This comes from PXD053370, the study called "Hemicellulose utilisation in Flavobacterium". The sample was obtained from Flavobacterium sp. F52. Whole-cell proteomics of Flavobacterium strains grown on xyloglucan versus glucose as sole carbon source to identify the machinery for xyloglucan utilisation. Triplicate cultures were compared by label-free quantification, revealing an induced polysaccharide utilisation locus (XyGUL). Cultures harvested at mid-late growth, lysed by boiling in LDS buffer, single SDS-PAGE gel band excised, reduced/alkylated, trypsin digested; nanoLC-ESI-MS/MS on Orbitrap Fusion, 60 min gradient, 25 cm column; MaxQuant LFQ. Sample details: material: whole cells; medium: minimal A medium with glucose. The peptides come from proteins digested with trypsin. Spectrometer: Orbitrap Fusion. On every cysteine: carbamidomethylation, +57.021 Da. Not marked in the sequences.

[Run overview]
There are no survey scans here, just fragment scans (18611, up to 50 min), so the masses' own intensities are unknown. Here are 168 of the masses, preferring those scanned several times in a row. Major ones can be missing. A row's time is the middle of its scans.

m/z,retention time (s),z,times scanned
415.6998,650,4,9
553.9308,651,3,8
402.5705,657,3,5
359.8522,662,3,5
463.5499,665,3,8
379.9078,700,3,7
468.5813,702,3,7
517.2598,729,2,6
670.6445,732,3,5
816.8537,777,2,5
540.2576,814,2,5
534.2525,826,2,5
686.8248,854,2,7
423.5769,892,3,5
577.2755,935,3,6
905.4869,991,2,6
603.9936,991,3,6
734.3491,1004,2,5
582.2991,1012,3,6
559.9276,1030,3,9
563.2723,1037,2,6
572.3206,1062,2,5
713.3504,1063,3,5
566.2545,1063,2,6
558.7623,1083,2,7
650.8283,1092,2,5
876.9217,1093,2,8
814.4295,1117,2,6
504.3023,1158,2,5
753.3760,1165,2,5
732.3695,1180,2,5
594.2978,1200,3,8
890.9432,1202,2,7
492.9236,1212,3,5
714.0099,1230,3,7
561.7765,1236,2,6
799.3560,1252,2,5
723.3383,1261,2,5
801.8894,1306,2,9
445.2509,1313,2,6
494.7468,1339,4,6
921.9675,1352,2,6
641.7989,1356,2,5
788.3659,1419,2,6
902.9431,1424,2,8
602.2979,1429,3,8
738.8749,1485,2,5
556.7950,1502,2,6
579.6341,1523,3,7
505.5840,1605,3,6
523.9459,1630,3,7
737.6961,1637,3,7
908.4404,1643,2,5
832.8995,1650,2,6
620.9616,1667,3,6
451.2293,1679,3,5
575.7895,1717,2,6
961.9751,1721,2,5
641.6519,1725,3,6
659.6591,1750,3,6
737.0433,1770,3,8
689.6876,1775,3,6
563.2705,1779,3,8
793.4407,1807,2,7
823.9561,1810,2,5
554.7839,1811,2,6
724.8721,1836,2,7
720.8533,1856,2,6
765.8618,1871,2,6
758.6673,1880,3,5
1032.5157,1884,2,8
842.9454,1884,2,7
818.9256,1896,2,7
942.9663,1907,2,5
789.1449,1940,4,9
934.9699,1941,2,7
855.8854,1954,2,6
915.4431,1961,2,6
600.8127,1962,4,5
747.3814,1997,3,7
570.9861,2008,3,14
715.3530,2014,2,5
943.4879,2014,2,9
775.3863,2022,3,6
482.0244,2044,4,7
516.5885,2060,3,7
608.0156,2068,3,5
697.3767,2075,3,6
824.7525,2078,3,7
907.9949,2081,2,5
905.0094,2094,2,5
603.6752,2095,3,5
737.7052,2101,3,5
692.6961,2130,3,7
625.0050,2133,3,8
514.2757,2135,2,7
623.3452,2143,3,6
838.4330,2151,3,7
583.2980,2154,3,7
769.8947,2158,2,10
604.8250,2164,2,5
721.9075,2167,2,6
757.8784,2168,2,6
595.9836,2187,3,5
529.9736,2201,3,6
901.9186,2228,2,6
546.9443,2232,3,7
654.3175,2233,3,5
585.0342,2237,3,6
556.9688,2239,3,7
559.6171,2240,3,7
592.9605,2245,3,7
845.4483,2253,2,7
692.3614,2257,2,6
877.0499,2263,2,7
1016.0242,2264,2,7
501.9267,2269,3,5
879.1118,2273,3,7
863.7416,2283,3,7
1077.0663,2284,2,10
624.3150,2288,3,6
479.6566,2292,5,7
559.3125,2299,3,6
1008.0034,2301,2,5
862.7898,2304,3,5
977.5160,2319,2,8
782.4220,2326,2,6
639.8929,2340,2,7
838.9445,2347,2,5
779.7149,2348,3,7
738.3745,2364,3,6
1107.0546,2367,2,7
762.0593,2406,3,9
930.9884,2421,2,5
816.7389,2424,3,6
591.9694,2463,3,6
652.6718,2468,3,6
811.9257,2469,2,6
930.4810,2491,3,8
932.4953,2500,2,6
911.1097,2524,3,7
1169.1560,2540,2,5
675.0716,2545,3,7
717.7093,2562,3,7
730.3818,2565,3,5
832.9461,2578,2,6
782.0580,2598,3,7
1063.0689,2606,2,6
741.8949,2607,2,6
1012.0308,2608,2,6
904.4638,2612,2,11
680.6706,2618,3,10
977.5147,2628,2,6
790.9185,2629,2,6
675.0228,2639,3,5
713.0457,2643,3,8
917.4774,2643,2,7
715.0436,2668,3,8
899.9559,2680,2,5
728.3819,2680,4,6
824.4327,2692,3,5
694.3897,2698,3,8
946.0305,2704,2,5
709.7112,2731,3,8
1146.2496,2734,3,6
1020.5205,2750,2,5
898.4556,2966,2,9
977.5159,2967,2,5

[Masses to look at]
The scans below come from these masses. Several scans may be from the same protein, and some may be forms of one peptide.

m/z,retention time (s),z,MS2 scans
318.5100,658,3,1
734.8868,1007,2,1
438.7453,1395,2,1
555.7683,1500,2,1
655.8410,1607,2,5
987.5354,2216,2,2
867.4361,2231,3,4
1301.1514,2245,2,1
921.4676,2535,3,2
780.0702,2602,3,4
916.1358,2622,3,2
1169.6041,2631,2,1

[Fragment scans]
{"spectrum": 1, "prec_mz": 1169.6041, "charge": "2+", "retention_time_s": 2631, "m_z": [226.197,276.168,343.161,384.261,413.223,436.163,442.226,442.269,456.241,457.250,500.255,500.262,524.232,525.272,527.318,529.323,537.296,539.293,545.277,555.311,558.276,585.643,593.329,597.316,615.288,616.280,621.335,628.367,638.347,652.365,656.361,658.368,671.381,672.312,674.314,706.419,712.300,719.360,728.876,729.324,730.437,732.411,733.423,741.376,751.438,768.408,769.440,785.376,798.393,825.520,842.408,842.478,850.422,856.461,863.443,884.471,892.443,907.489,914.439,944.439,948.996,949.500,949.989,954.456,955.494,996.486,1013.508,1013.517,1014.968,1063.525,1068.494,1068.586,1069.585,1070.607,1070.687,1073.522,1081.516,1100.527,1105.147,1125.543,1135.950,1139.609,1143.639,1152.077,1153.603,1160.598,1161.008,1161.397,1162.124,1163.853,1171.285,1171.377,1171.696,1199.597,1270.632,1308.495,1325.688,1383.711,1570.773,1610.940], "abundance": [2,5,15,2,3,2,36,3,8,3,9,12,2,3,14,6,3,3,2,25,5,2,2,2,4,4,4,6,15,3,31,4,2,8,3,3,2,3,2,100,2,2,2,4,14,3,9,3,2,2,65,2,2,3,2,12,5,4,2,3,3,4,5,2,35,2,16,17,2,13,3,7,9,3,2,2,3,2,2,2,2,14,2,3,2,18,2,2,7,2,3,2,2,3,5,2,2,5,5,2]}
First choice: VLNDITIDEWAIIIGGDSHTR
Conf.: near certain, 99%
Protein: Bifunctional aconitate hydratase 2/2-methylisocitrate dehydratase (NU08_1187, A0A444W1I3, Flavobacterium anhuiense)
Peak labels:
729.32  y(7)
842.41  y(8)
442.23  b(4)
955.49  y(9)
656.36  b(6)
555.31  b(5)
1160.60  prec-H2O 2+
1013.52  b(9)
343.16  internal-LND
638.35  b(6)-H2O
751.44  b(7)-H2O
527.32  a(5)
1139.61  y(11)
1063.53  y(19) 2+
884.47  b(8)
500.26  y(4)
769.44  b(7)
1069.59  y(10) isotope
456.24  internal-LNDI
672.31  y(6)
1068.59  y(10)
628.37  a(6)
1270.63  b(11)
1383.71  b(12)
892.44  y(16) 2+
276.17  y(2)
949.50  y(17) 2+ isotope
615.29  y(5)
413.22  y(3)
949.00  y(17) 2+
1199.60  b(10)
537.30  b(5)-H2O
719.36  y(13)-NH3 2+
785.38  y(14) 2+
1325.69  y(12)
996.49  b(9)-NH3
712.30  y(7)-NH3

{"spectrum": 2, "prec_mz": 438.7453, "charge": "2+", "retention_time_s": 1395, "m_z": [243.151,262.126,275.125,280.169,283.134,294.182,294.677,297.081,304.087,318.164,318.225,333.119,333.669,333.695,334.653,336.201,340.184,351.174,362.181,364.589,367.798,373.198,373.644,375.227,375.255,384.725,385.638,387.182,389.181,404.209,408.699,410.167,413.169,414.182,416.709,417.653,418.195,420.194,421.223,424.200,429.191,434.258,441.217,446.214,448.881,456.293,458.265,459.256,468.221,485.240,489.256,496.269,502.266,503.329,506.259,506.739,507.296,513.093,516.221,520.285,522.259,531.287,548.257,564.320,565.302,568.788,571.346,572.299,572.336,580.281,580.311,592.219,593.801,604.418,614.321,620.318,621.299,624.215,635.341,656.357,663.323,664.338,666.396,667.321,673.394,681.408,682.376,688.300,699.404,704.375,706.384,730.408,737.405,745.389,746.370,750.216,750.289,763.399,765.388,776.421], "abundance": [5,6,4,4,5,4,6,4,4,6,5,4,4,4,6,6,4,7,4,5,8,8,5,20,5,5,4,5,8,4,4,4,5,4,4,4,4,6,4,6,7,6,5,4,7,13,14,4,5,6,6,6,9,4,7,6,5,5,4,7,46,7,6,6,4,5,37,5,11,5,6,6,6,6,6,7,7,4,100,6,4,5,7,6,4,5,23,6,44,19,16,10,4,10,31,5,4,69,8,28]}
First choice: IQIM[Oxidation]IDK
Conf.: very likely, 90%
Protein: Bifunctional aconitate hydratase 2/2-methylisocitrate dehydratase (NU08_1187, A0A444W1I3, Flavobacterium anhuiense)
Peak labels:
635.34  y(5)
763.40  y(6)
522.26  y(4)
699.40  y(6)-CH4SO
571.35  y(5)-CH4SO
746.37  y(6)-NH3
375.23  y(3)
745.39  y(6)-H2O
502.27  b(4)
373.20  y(6)-H2O 2+
485.24  b(4)-NH3

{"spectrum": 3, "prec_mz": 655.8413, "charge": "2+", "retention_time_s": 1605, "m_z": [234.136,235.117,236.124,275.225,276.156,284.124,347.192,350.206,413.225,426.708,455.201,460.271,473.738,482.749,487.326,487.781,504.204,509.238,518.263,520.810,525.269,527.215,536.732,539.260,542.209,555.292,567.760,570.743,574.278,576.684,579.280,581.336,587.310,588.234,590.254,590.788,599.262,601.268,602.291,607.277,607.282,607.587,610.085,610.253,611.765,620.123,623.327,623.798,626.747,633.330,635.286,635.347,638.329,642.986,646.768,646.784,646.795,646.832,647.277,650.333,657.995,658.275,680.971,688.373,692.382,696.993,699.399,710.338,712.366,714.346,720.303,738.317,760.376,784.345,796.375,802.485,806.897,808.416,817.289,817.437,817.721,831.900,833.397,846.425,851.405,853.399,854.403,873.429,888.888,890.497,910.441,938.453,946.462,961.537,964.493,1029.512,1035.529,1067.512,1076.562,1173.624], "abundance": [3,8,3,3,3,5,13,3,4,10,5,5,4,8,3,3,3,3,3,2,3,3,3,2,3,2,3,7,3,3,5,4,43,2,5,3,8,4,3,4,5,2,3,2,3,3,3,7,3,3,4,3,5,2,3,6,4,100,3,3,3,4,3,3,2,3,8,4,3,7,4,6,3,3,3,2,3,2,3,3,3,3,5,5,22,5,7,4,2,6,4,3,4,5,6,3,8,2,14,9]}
First choice: HPDASVMLIAEK
Conf.: near certain, 99%
Protein: Bifunctional aconitate hydratase 2/2-methylisocitrate dehydratase (NU08_1187, A0A444W1I3, Flavobacterium anhuiense)
Peak labels:
646.83  prec-H2O 2+
587.31  y(11) 2+
851.41  b(8)
1076.56  y(10)
347.19  y(3)
1173.62  y(11)
482.75  b(9) 2+
1035.53  b(10)
235.12  b(2)
890.50  y(8)
738.32  b(7)
964.49  b(9)
284.12  internal-PDA
607.28  b(6)
833.40  b(8)-H2O
961.54  y(9)
460.27  y(4)
473.74  b(9)-H2O 2+
720.30  b(7)-H2O
276.16  y(2)
518.26  b(10) 2+

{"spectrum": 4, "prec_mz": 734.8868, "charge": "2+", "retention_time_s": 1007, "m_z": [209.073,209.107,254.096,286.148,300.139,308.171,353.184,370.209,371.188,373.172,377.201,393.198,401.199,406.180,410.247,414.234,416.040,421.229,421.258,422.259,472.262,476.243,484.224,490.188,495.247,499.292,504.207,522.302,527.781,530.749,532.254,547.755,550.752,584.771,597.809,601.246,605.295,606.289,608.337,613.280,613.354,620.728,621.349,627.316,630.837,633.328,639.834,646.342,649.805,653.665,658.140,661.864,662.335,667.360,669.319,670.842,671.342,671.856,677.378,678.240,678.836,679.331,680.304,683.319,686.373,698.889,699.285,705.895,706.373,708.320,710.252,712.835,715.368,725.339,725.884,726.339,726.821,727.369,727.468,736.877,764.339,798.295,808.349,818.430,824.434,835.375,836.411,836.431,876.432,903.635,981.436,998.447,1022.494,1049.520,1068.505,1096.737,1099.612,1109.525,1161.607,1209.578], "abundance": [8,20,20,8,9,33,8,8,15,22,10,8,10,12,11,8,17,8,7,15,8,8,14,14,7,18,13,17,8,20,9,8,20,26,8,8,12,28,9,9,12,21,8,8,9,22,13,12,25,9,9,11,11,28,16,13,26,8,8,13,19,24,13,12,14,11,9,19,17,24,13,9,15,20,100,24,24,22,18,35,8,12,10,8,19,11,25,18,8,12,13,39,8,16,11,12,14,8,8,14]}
First choice: HAVITSVDRDDLK
Conf.: likely, 70%
Also possible: HAVITSVDRDDIK (long shot, 30%)
Leucine and isoleucine cannot be told apart here.
Protein: Lipoyl synthase (lipA, A0AAC9GJQ8, Flavobacterium anhuiense)
Peak labels (top candidate):
725.88  prec-H2O 2+
308.17  b(3)
209.11  b(2)
522.30  b(5)
1209.58  b(11)
605.30  b(11) 2+
646.34  y(5)
630.84  y(11) 2+
1161.61  y(10)
421.26  b(4)

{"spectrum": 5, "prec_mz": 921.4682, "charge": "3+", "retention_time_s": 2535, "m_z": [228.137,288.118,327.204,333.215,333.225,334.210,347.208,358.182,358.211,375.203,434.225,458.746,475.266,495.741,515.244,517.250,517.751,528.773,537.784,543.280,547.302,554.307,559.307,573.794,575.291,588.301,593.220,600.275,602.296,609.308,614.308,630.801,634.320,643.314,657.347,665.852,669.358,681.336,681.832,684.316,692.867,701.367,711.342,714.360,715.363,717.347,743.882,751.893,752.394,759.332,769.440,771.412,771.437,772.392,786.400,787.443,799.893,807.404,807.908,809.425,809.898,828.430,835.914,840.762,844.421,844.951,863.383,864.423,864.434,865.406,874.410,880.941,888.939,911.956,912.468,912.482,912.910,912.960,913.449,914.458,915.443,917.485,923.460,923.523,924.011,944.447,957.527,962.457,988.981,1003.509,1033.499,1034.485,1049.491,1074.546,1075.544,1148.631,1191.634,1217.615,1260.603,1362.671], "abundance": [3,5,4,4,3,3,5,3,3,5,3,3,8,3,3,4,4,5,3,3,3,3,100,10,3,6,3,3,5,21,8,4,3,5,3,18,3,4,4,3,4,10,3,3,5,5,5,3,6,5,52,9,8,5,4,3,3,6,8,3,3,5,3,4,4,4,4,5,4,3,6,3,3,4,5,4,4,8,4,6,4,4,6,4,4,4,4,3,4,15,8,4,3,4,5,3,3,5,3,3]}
First choice: GVAFGADSGTVALALATGEASM[Oxidation]PIPESVK
Conf.: near certain, 99%
Protein: Bifunctional aconitate hydratase 2/2-methylisocitrate dehydratase (NU08_1187, A0A444W1I3, Flavobacterium anhuiense)
Peak labels:
559.31  y(5)
769.44  y(7)
1003.51  y(9)
1033.50  b(12)
528.77  y(10)-H2O 2+
602.30  y(11) 2+
375.20  b(4)
1217.62  b(14)
288.12  internal-TGE
347.21  a(4)
1075.54  y(10) isotope
630.80  y(12) 2+
681.83  y(13) 2+ isotope
1074.55  y(10)
333.22  y(3)
944.45  b(11)-H2O
863.38  b(10)
681.34  y(13) 2+
962.46  b(11)
1260.60  y(12)
537.78  y(10) 2+
228.14  b(3)
358.18  internal-M[Oxidation]PI
458.75  y(8) 2+
600.28  b(7)-H2O
799.89  y(16)-H2O 2+

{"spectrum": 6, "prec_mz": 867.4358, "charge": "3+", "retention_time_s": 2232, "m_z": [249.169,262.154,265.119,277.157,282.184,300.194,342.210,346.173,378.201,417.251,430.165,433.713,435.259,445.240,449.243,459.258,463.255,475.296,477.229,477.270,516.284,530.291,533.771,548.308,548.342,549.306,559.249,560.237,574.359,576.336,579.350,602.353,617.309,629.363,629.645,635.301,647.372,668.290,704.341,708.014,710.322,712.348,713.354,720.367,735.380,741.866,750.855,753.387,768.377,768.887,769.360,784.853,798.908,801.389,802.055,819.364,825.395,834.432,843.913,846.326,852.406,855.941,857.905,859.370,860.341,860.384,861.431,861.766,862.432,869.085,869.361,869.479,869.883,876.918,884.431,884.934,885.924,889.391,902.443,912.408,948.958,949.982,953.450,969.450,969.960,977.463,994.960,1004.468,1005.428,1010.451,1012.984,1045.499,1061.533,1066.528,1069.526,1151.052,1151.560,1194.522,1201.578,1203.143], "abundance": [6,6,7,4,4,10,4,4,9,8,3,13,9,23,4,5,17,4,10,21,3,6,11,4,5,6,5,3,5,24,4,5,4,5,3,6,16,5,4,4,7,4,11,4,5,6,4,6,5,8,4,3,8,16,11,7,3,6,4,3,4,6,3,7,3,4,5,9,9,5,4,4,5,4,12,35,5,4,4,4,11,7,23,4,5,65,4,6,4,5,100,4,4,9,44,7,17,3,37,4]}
First choice: VVTYIAGEGDISTDLLSPGNQAHSR
Conf.: near certain, 99%
Protein: Bifunctional aconitate hydratase 2/2-methylisocitrate dehydratase (NU08_1187, A0A444W1I3, Flavobacterium anhuiense)
Peak labels:
1012.98  y(20) 2+
977.46  y(19) 2+
1069.53  y(21) 2+
1201.58  y(23) 2+
576.34  b(5)
953.45  y(9)
445.24  b(4)-H2O
477.27  internal-VTYI
463.26  b(4)
1151.56  y(22) 2+ isotope
801.39  y(23) 3+
647.37  b(6)
433.71  y(8) 2+
884.43  y(17) 2+
533.77  y(10) 2+
948.96  y(18) 2+
300.19  b(3)
477.23  y(9) 2+
861.77  prec-NH3 3+
1066.53  y(10)
435.26  a(4)
378.20  internal-TYI
1151.05  y(22) 2+
265.12  internal-TY
741.87  y(14) 2+
1004.47  y(20)-NH3 2+
262.15  y(2)
861.43  prec-H2O 3+
548.34  a(5)
629.36  b(6)-H2O
769.36  y(7)
282.18  b(3)-H2O
712.35  y(6)

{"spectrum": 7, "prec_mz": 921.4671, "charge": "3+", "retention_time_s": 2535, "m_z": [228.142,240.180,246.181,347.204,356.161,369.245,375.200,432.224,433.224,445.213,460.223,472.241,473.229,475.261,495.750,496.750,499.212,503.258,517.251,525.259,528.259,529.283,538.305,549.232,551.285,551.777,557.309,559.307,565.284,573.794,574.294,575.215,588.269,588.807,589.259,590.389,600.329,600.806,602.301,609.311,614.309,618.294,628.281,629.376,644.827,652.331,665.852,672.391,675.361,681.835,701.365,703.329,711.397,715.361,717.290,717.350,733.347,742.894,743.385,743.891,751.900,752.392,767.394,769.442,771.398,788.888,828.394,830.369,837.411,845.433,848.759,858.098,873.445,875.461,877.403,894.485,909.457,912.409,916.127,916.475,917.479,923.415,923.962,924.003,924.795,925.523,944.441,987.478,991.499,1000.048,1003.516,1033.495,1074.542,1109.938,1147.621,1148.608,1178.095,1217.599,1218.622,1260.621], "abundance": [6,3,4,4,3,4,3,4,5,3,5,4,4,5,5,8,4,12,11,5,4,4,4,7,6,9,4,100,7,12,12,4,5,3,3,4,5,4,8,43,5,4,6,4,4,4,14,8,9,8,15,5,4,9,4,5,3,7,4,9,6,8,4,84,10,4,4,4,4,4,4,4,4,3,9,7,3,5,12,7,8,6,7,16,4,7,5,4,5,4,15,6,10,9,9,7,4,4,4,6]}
Same precursor as scan 5 and at about the same time. Shared peaks include that scan's b(12), b(14), y(5), y(7), y(9), y(10), y(11) 2+ and y(12).
First choice: GVAFGADSGTVALALATGEASM[Oxidation]PIPESVK
Conf.: near certain, 99%
Protein: Bifunctional aconitate hydratase 2/2-methylisocitrate dehydratase (NU08_1187, A0A444W1I3, Flavobacterium anhuiense)
Peak labels:
559.31  y(5)
769.44  y(7)
1003.52  y(9)
503.26  b(6)
1074.54  y(10)
602.30  y(11) 2+
672.39  y(6)
917.48  y(8) isotope
916.48  y(8)
1033.50  b(12)
1260.62  y(12)
944.44  b(11)-H2O
432.22  b(5)
246.18  y(2)
618.29  b(7)
1217.60  b(14)
445.21  internal-SM[Oxidation]PI
375.20  b(4)

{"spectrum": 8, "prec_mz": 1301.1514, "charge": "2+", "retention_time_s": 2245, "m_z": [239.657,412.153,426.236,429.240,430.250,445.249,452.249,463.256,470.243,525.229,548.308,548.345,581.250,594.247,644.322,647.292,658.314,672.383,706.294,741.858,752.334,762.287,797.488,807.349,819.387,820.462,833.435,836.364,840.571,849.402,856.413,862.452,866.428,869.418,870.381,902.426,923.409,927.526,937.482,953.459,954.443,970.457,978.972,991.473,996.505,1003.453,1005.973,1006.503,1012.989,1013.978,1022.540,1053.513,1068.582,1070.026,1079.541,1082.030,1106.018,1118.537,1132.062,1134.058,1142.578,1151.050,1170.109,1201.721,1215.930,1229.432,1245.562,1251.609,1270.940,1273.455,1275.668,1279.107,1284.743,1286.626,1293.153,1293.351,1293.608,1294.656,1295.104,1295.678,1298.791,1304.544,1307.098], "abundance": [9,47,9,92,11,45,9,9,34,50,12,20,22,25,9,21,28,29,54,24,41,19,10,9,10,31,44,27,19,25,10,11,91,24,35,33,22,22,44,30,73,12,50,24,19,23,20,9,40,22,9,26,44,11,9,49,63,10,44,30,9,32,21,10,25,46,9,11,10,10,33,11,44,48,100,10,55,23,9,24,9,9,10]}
First choice: VVTYIAGEGDISTDLLSPGNQAHSR as its M+1 isotope
Conf.: very likely, 85%
Protein: Bifunctional aconitate hydratase 2/2-methylisocitrate dehydratase (NU08_1187, A0A444W1I3, Flavobacterium anhuiense)
Peak labels:
866.43  y(8)
445.25  b(4)-H2O
833.44  b(8)
752.33  y(7)-NH3
1012.99  y(20) 2+
470.24  y(4)
1151.05  y(22) 2+
953.46  y(9)
849.40  y(8)-NH3
741.86  y(14) 2+
1294.66  y(12)
463.26  b(4)

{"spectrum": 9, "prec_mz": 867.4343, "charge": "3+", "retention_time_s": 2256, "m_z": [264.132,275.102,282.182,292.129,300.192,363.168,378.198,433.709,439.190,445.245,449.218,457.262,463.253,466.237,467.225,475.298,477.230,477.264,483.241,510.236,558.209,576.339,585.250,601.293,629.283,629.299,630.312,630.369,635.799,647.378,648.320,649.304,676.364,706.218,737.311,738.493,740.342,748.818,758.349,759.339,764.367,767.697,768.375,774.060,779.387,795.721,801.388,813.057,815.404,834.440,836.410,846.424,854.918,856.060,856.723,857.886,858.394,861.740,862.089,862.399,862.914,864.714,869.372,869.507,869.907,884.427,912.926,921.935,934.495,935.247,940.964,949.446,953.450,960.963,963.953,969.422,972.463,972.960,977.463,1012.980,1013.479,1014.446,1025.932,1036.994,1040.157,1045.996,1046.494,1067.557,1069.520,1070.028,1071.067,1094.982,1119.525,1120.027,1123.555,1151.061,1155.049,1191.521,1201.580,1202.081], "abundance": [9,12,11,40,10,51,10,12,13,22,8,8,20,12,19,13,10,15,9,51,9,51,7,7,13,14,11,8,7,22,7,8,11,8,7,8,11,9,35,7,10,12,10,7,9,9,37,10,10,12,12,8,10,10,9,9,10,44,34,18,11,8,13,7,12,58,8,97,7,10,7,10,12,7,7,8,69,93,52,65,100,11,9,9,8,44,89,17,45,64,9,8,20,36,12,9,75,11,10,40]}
The same precursor as scan 6 and at about the same time. The peaks in common include that scan's y(9) 2+, y(17) 2+, y(19) 2+, y(20) 2+, y(21) 2+, y(22) 2+, y(23) 2+ and y(23) 3+.
First choice: VVTYIAGEGDISTDLLSPGNQAHSR
Conf.: very likely, 90%
Protein: Bifunctional aconitate hydratase 2/2-methylisocitrate dehydratase (NU08_1187, A0A444W1I3, Flavobacterium anhuiense)
Peak labels:
1013.48  y(20) 2+ isotope
1012.98  y(20) 2+
1070.03  y(21) 2+ isotope
884.43  y(17) 2+
977.46  y(19) 2+
576.34  b(5)
1069.52  y(21) 2+
801.39  y(23) 3+
647.38  b(6)
445.25  b(4)-H2O
463.25  b(4)
433.71  y(8) 2+
953.45  y(9)
282.18  b(3)-H2O
300.19  b(3)
477.23  y(9) 2+
1201.58  y(23) 2+
1151.06  y(22) 2+

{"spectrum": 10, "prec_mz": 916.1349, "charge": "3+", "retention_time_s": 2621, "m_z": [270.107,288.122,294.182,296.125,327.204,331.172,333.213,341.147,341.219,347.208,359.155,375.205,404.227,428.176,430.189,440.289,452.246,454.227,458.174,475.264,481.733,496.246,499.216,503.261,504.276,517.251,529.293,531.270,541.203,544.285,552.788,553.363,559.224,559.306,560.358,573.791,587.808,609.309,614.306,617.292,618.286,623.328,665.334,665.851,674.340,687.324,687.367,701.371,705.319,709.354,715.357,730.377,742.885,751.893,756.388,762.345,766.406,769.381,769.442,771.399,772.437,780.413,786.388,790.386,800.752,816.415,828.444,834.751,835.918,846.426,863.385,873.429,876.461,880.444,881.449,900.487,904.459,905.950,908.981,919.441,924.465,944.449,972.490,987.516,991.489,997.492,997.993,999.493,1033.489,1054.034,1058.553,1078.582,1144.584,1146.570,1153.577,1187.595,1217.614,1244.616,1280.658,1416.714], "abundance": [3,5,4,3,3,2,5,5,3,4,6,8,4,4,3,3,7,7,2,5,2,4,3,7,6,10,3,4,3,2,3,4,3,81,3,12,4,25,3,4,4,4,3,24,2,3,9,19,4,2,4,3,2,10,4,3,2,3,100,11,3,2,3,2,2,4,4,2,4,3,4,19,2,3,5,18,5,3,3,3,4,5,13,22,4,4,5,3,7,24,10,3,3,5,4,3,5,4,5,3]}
Compared with scan 7, this peptide measures about 16.00 Da lighter. Recurring here: scan 7's b(4), b(6), b(7), b(12), b(14), y(5) and y(7). Moved by the same mass: that scan's y(8) to 900.49, y(9) to 987.52, y(10) to 1058.55, y(12) to 1244.62.
First choice: GVAFGADSGTVALALATGEASMPIPESVK
Conf.: near certain, 99%
Protein: Bifunctional aconitate hydratase 2/2-methylisocitrate dehydratase (NU08_1187, A0A444W1I3, Flavobacterium anhuiense)
Peak labels:
769.44  y(7)
559.31  y(5)
987.52  y(9)
900.49  y(8)
1058.55  y(10)
375.21  b(4)
1033.49  b(12)
503.26  b(6)
359.16  internal-ATGE
1217.61  b(14)
944.45  b(11)-H2O
475.26  a(6)
1146.57  b(13)
333.21  y(3)
618.29  b(7)
705.32  b(8)
1244.62  y(12)
347.21  a(4)
756.39  y(15)-H2O 2+
863.39  b(10)
1187.60  y(11)
762.35  b(9)
614.31  y(12)-NH3 2+
1416.71  y(14)

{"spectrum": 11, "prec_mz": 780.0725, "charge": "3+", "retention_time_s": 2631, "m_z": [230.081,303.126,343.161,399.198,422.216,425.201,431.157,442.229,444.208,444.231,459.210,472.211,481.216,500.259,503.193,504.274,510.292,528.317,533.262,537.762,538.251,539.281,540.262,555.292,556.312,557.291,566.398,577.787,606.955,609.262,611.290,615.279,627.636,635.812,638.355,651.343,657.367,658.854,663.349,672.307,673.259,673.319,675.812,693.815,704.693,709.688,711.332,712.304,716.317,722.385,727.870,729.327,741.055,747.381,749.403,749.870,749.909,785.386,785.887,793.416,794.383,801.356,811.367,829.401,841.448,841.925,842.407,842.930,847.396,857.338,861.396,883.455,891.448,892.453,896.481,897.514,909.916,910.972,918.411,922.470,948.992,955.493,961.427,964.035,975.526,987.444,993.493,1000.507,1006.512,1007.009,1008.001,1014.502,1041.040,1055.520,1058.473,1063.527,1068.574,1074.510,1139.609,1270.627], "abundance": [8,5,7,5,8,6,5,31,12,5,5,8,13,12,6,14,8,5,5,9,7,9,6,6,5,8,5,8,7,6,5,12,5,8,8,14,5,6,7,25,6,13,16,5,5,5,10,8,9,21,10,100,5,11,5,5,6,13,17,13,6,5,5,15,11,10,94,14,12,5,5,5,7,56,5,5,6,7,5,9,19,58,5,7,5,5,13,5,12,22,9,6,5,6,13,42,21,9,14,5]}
Same neutral mass as scan 1, at another charge and at about the same time. The peaks in common include that scan's y(8), y(9), y(10), y(11), y(14) 2+, y(16) 2+, y(17) 2+ and y(19) 2+.
First choice: VLNDITIDEWAIIIGGDSHTR
Conf.: near certain, 99%
Protein: Bifunctional aconitate hydratase 2/2-methylisocitrate dehydratase (NU08_1187, A0A444W1I3, Flavobacterium anhuiense)
Peak labels:
729.33  y(7)
842.41  y(8)
955.49  y(9)
892.45  y(16) 2+
1063.53  y(19) 2+
442.23  b(4)
672.31  y(6)
1007.01  y(18) 2+ isotope
1068.57  y(10)
948.99  y(17) 2+
785.89  y(14) 2+ isotope
1139.61  y(11)
785.39  y(14) 2+
444.21  internal-NDIT
500.26  y(4)
615.28  y(5)
1006.51  y(18) 2+
841.93  y(15) 2+
727.87  y(13) 2+
712.30  y(7)-NH3
638.36  b(6)-H2O
663.35  y(12) 2+
343.16  internal-LND
425.20  b(4)-NH3
431.16  internal-DEW
883.46  y(16)-H2O 2+
459.21  internal-TIDE
1270.63  b(11)

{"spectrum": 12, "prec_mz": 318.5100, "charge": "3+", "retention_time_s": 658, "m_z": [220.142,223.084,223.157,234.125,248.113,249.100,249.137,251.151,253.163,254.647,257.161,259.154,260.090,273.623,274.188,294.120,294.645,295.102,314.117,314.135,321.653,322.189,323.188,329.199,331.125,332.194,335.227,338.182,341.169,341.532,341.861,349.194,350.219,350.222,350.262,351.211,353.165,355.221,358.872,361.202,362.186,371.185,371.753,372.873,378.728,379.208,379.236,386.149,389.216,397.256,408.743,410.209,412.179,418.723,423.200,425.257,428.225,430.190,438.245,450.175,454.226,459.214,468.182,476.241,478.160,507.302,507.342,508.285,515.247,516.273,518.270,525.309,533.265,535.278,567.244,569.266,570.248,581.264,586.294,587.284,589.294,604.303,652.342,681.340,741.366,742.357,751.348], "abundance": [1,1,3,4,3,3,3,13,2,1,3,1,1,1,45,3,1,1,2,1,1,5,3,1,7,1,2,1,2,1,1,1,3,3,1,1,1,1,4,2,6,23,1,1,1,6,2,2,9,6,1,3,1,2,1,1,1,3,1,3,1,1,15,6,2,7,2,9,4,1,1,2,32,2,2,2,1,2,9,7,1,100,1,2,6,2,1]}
First choice: VLHAGSDVR
Conf.: near certain, 99%
Protein: Bifunctional aconitate hydratase 2/2-methylisocitrate dehydratase (NU08_1187, A0A444W1I3, Flavobacterium anhuiense)
Peak labels:
604.30  y(6)
274.19  y(2)
533.27  y(5)
371.19  y(7) 2+
251.15  internal-LH
586.29  y(6)-H2O
389.22  y(3)
587.28  y(6)-NH3
331.13  internal-AGSD
741.37  y(7)
379.21  internal-LHAG
476.24  y(4)
362.19  y(7)-H2O 2+
322.19  internal-LHA
515.25  y(5)-H2O
223.16  internal-LH-CO
257.16  y(2)-NH3
350.22  b(3)
418.72  y(8)-H2O 2+
260.09  internal-GSD
459.21  y(4)-NH3

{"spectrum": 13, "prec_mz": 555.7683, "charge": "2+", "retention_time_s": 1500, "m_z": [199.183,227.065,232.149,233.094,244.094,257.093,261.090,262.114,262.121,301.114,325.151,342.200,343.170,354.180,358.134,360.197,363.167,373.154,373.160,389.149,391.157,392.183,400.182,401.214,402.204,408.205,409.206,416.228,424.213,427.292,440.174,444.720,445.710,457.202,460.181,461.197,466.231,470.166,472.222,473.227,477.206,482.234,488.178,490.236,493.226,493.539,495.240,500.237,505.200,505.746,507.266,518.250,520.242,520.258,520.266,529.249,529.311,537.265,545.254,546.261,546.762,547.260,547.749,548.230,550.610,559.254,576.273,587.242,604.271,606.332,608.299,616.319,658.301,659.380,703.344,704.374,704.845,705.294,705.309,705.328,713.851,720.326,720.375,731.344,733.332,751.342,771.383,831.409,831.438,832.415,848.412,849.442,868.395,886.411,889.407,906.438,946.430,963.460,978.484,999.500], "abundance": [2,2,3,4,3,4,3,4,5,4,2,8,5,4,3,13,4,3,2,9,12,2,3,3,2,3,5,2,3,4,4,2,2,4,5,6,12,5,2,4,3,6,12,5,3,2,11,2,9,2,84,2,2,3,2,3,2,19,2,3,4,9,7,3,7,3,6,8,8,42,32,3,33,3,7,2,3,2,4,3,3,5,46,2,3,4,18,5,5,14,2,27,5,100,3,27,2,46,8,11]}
First choice: FGGENVFQGR
Conf.: near certain, 99%
Protein: a variant or close relative of Bifunctional aconitate hydratase 2/2-methylisocitrate dehydratase (NU08_1187, A0A444W1I3, Flavobacterium anhuiense)
Peak labels:
507.27  y(4)
720.38  y(6)
963.46  y(9)
606.33  y(5)
906.44  y(8)
360.20  y(3)
488.18  b(5)-NH3
391.16  b(4)
547.26  prec-NH3 2+
505.20  b(5)
587.24  b(6)-NH3
604.27  b(6)
703.34  y(6)-NH3
576.27  a(6)
482.23  y(9) 2+
490.24  y(4)-NH3
343.17  y(3)-NH3
831.41  y(7)-H2O
262.12  b(3)
363.17  a(4)
751.34  b(7)
473.23  y(9)-H2O 2+
301.11  internal-GEN
546.76  prec-H2O 2+
373.15  b(4)-H2O
358.13  internal-GGEN
477.21  a(5)
889.41  y(8)-NH3
400.18  internal-GENV
733.33  b(7)-H2O
444.72  y(8)-H2O 2+
946.43  y(9)-NH3

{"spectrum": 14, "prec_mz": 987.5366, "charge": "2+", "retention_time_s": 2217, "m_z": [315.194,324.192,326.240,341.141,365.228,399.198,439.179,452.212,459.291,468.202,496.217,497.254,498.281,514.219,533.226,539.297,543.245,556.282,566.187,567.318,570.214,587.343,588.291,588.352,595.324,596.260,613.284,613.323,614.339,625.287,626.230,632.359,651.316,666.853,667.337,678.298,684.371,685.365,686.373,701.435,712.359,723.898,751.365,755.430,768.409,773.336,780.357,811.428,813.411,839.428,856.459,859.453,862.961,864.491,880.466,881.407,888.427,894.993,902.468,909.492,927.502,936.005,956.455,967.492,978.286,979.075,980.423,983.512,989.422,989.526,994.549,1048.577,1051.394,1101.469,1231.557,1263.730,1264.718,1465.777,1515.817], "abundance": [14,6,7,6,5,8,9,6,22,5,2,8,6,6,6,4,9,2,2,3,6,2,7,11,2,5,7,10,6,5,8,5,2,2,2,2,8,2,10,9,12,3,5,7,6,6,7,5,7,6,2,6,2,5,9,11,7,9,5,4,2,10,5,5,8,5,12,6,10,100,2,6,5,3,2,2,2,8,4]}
First choice: NANVDVVTIGQYLQPSKK
Conf.: near certain, 99%
Protein: Lipoyl synthase (lipA, A0AAC9GJQ8, Flavobacterium anhuiense)
Peak labels:
459.29  y(4)
712.36  b(7)
894.99  y(16) 2+
399.20  b(4)
613.28  b(6)
813.41  b(8)
1048.58  y(9)
983.51  b(10)
514.22  b(5)
596.26  b(6)-NH3
587.34  y(5)
496.22  b(5)-H2O

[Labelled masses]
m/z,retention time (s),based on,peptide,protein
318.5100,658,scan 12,VLHAGSDVR,Bifunctional aconitate hydratase 2/2-methylisocitrate dehydratase (A0A444W1I3)
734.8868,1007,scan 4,HAVITSVDRDDLK (I or L uncertain),lipA
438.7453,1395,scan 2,IQIM[Oxidation]IDK,Bifunctional aconitate hydratase 2/2-methylisocitrate dehydratase (A0A444W1I3)
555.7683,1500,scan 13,FGGENVFQGR,a variant or close relative of Bifunctional aconitate hydratase 2/2-methylisocitrate dehydratase (A0A444W1I3)
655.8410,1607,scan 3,HPDASVMLIAEK,Bifunctional aconitate hydratase 2/2-methylisocitrate dehydratase (A0A444W1I3)
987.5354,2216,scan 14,NANVDVVTIGQYLQPSKK,lipA
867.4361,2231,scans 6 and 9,VVTYIAGEGDISTDLLSPGNQAHSR,Bifunctional aconitate hydratase 2/2-methylisocitrate dehydratase (A0A444W1I3)
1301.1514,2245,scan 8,VVTYIAGEGDISTDLLSPGNQAHSR as its M+1 isotope,Bifunctional aconitate hydratase 2/2-methylisocitrate dehydratase (A0A444W1I3)
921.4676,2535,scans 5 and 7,GVAFGADSGTVALALATGEASM[Oxidation]PIPESVK,Bifunctional aconitate hydratase 2/2-methylisocitrate dehydratase (A0A444W1I3)
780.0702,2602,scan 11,VLNDITIDEWAIIIGGDSHTR,Bifunctional aconitate hydratase 2/2-methylisocitrate dehydratase (A0A444W1I3)
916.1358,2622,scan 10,GVAFGADSGTVALALATGEASMPIPESVK,Bifunctional aconitate hydratase 2/2-methylisocitrate dehydratase (A0A444W1I3)
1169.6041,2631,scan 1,VLNDITIDEWAIIIGGDSHTR,Bifunctional aconitate hydratase 2/2-methylisocitrate dehydratase (A0A444W1I3)

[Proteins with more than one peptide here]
- Scans 1, 2, 3, 5, 6, 7, 8, 9, 10, 11, 12 and 13: 7 peptides of Bifunctional aconitate hydratase 2/2-methylisocitrate dehydratase (NU08_1187, A0A444W1I3, Flavobacterium anhuiense) or of its close relatives.
- Scans 4 and 14: 2 peptides of Lipoyl synthase (lipA, A0AAC9GJQ8, Flavobacterium anhuiense). These scans cover residues 104-116 and 226-243 of its 288 residues.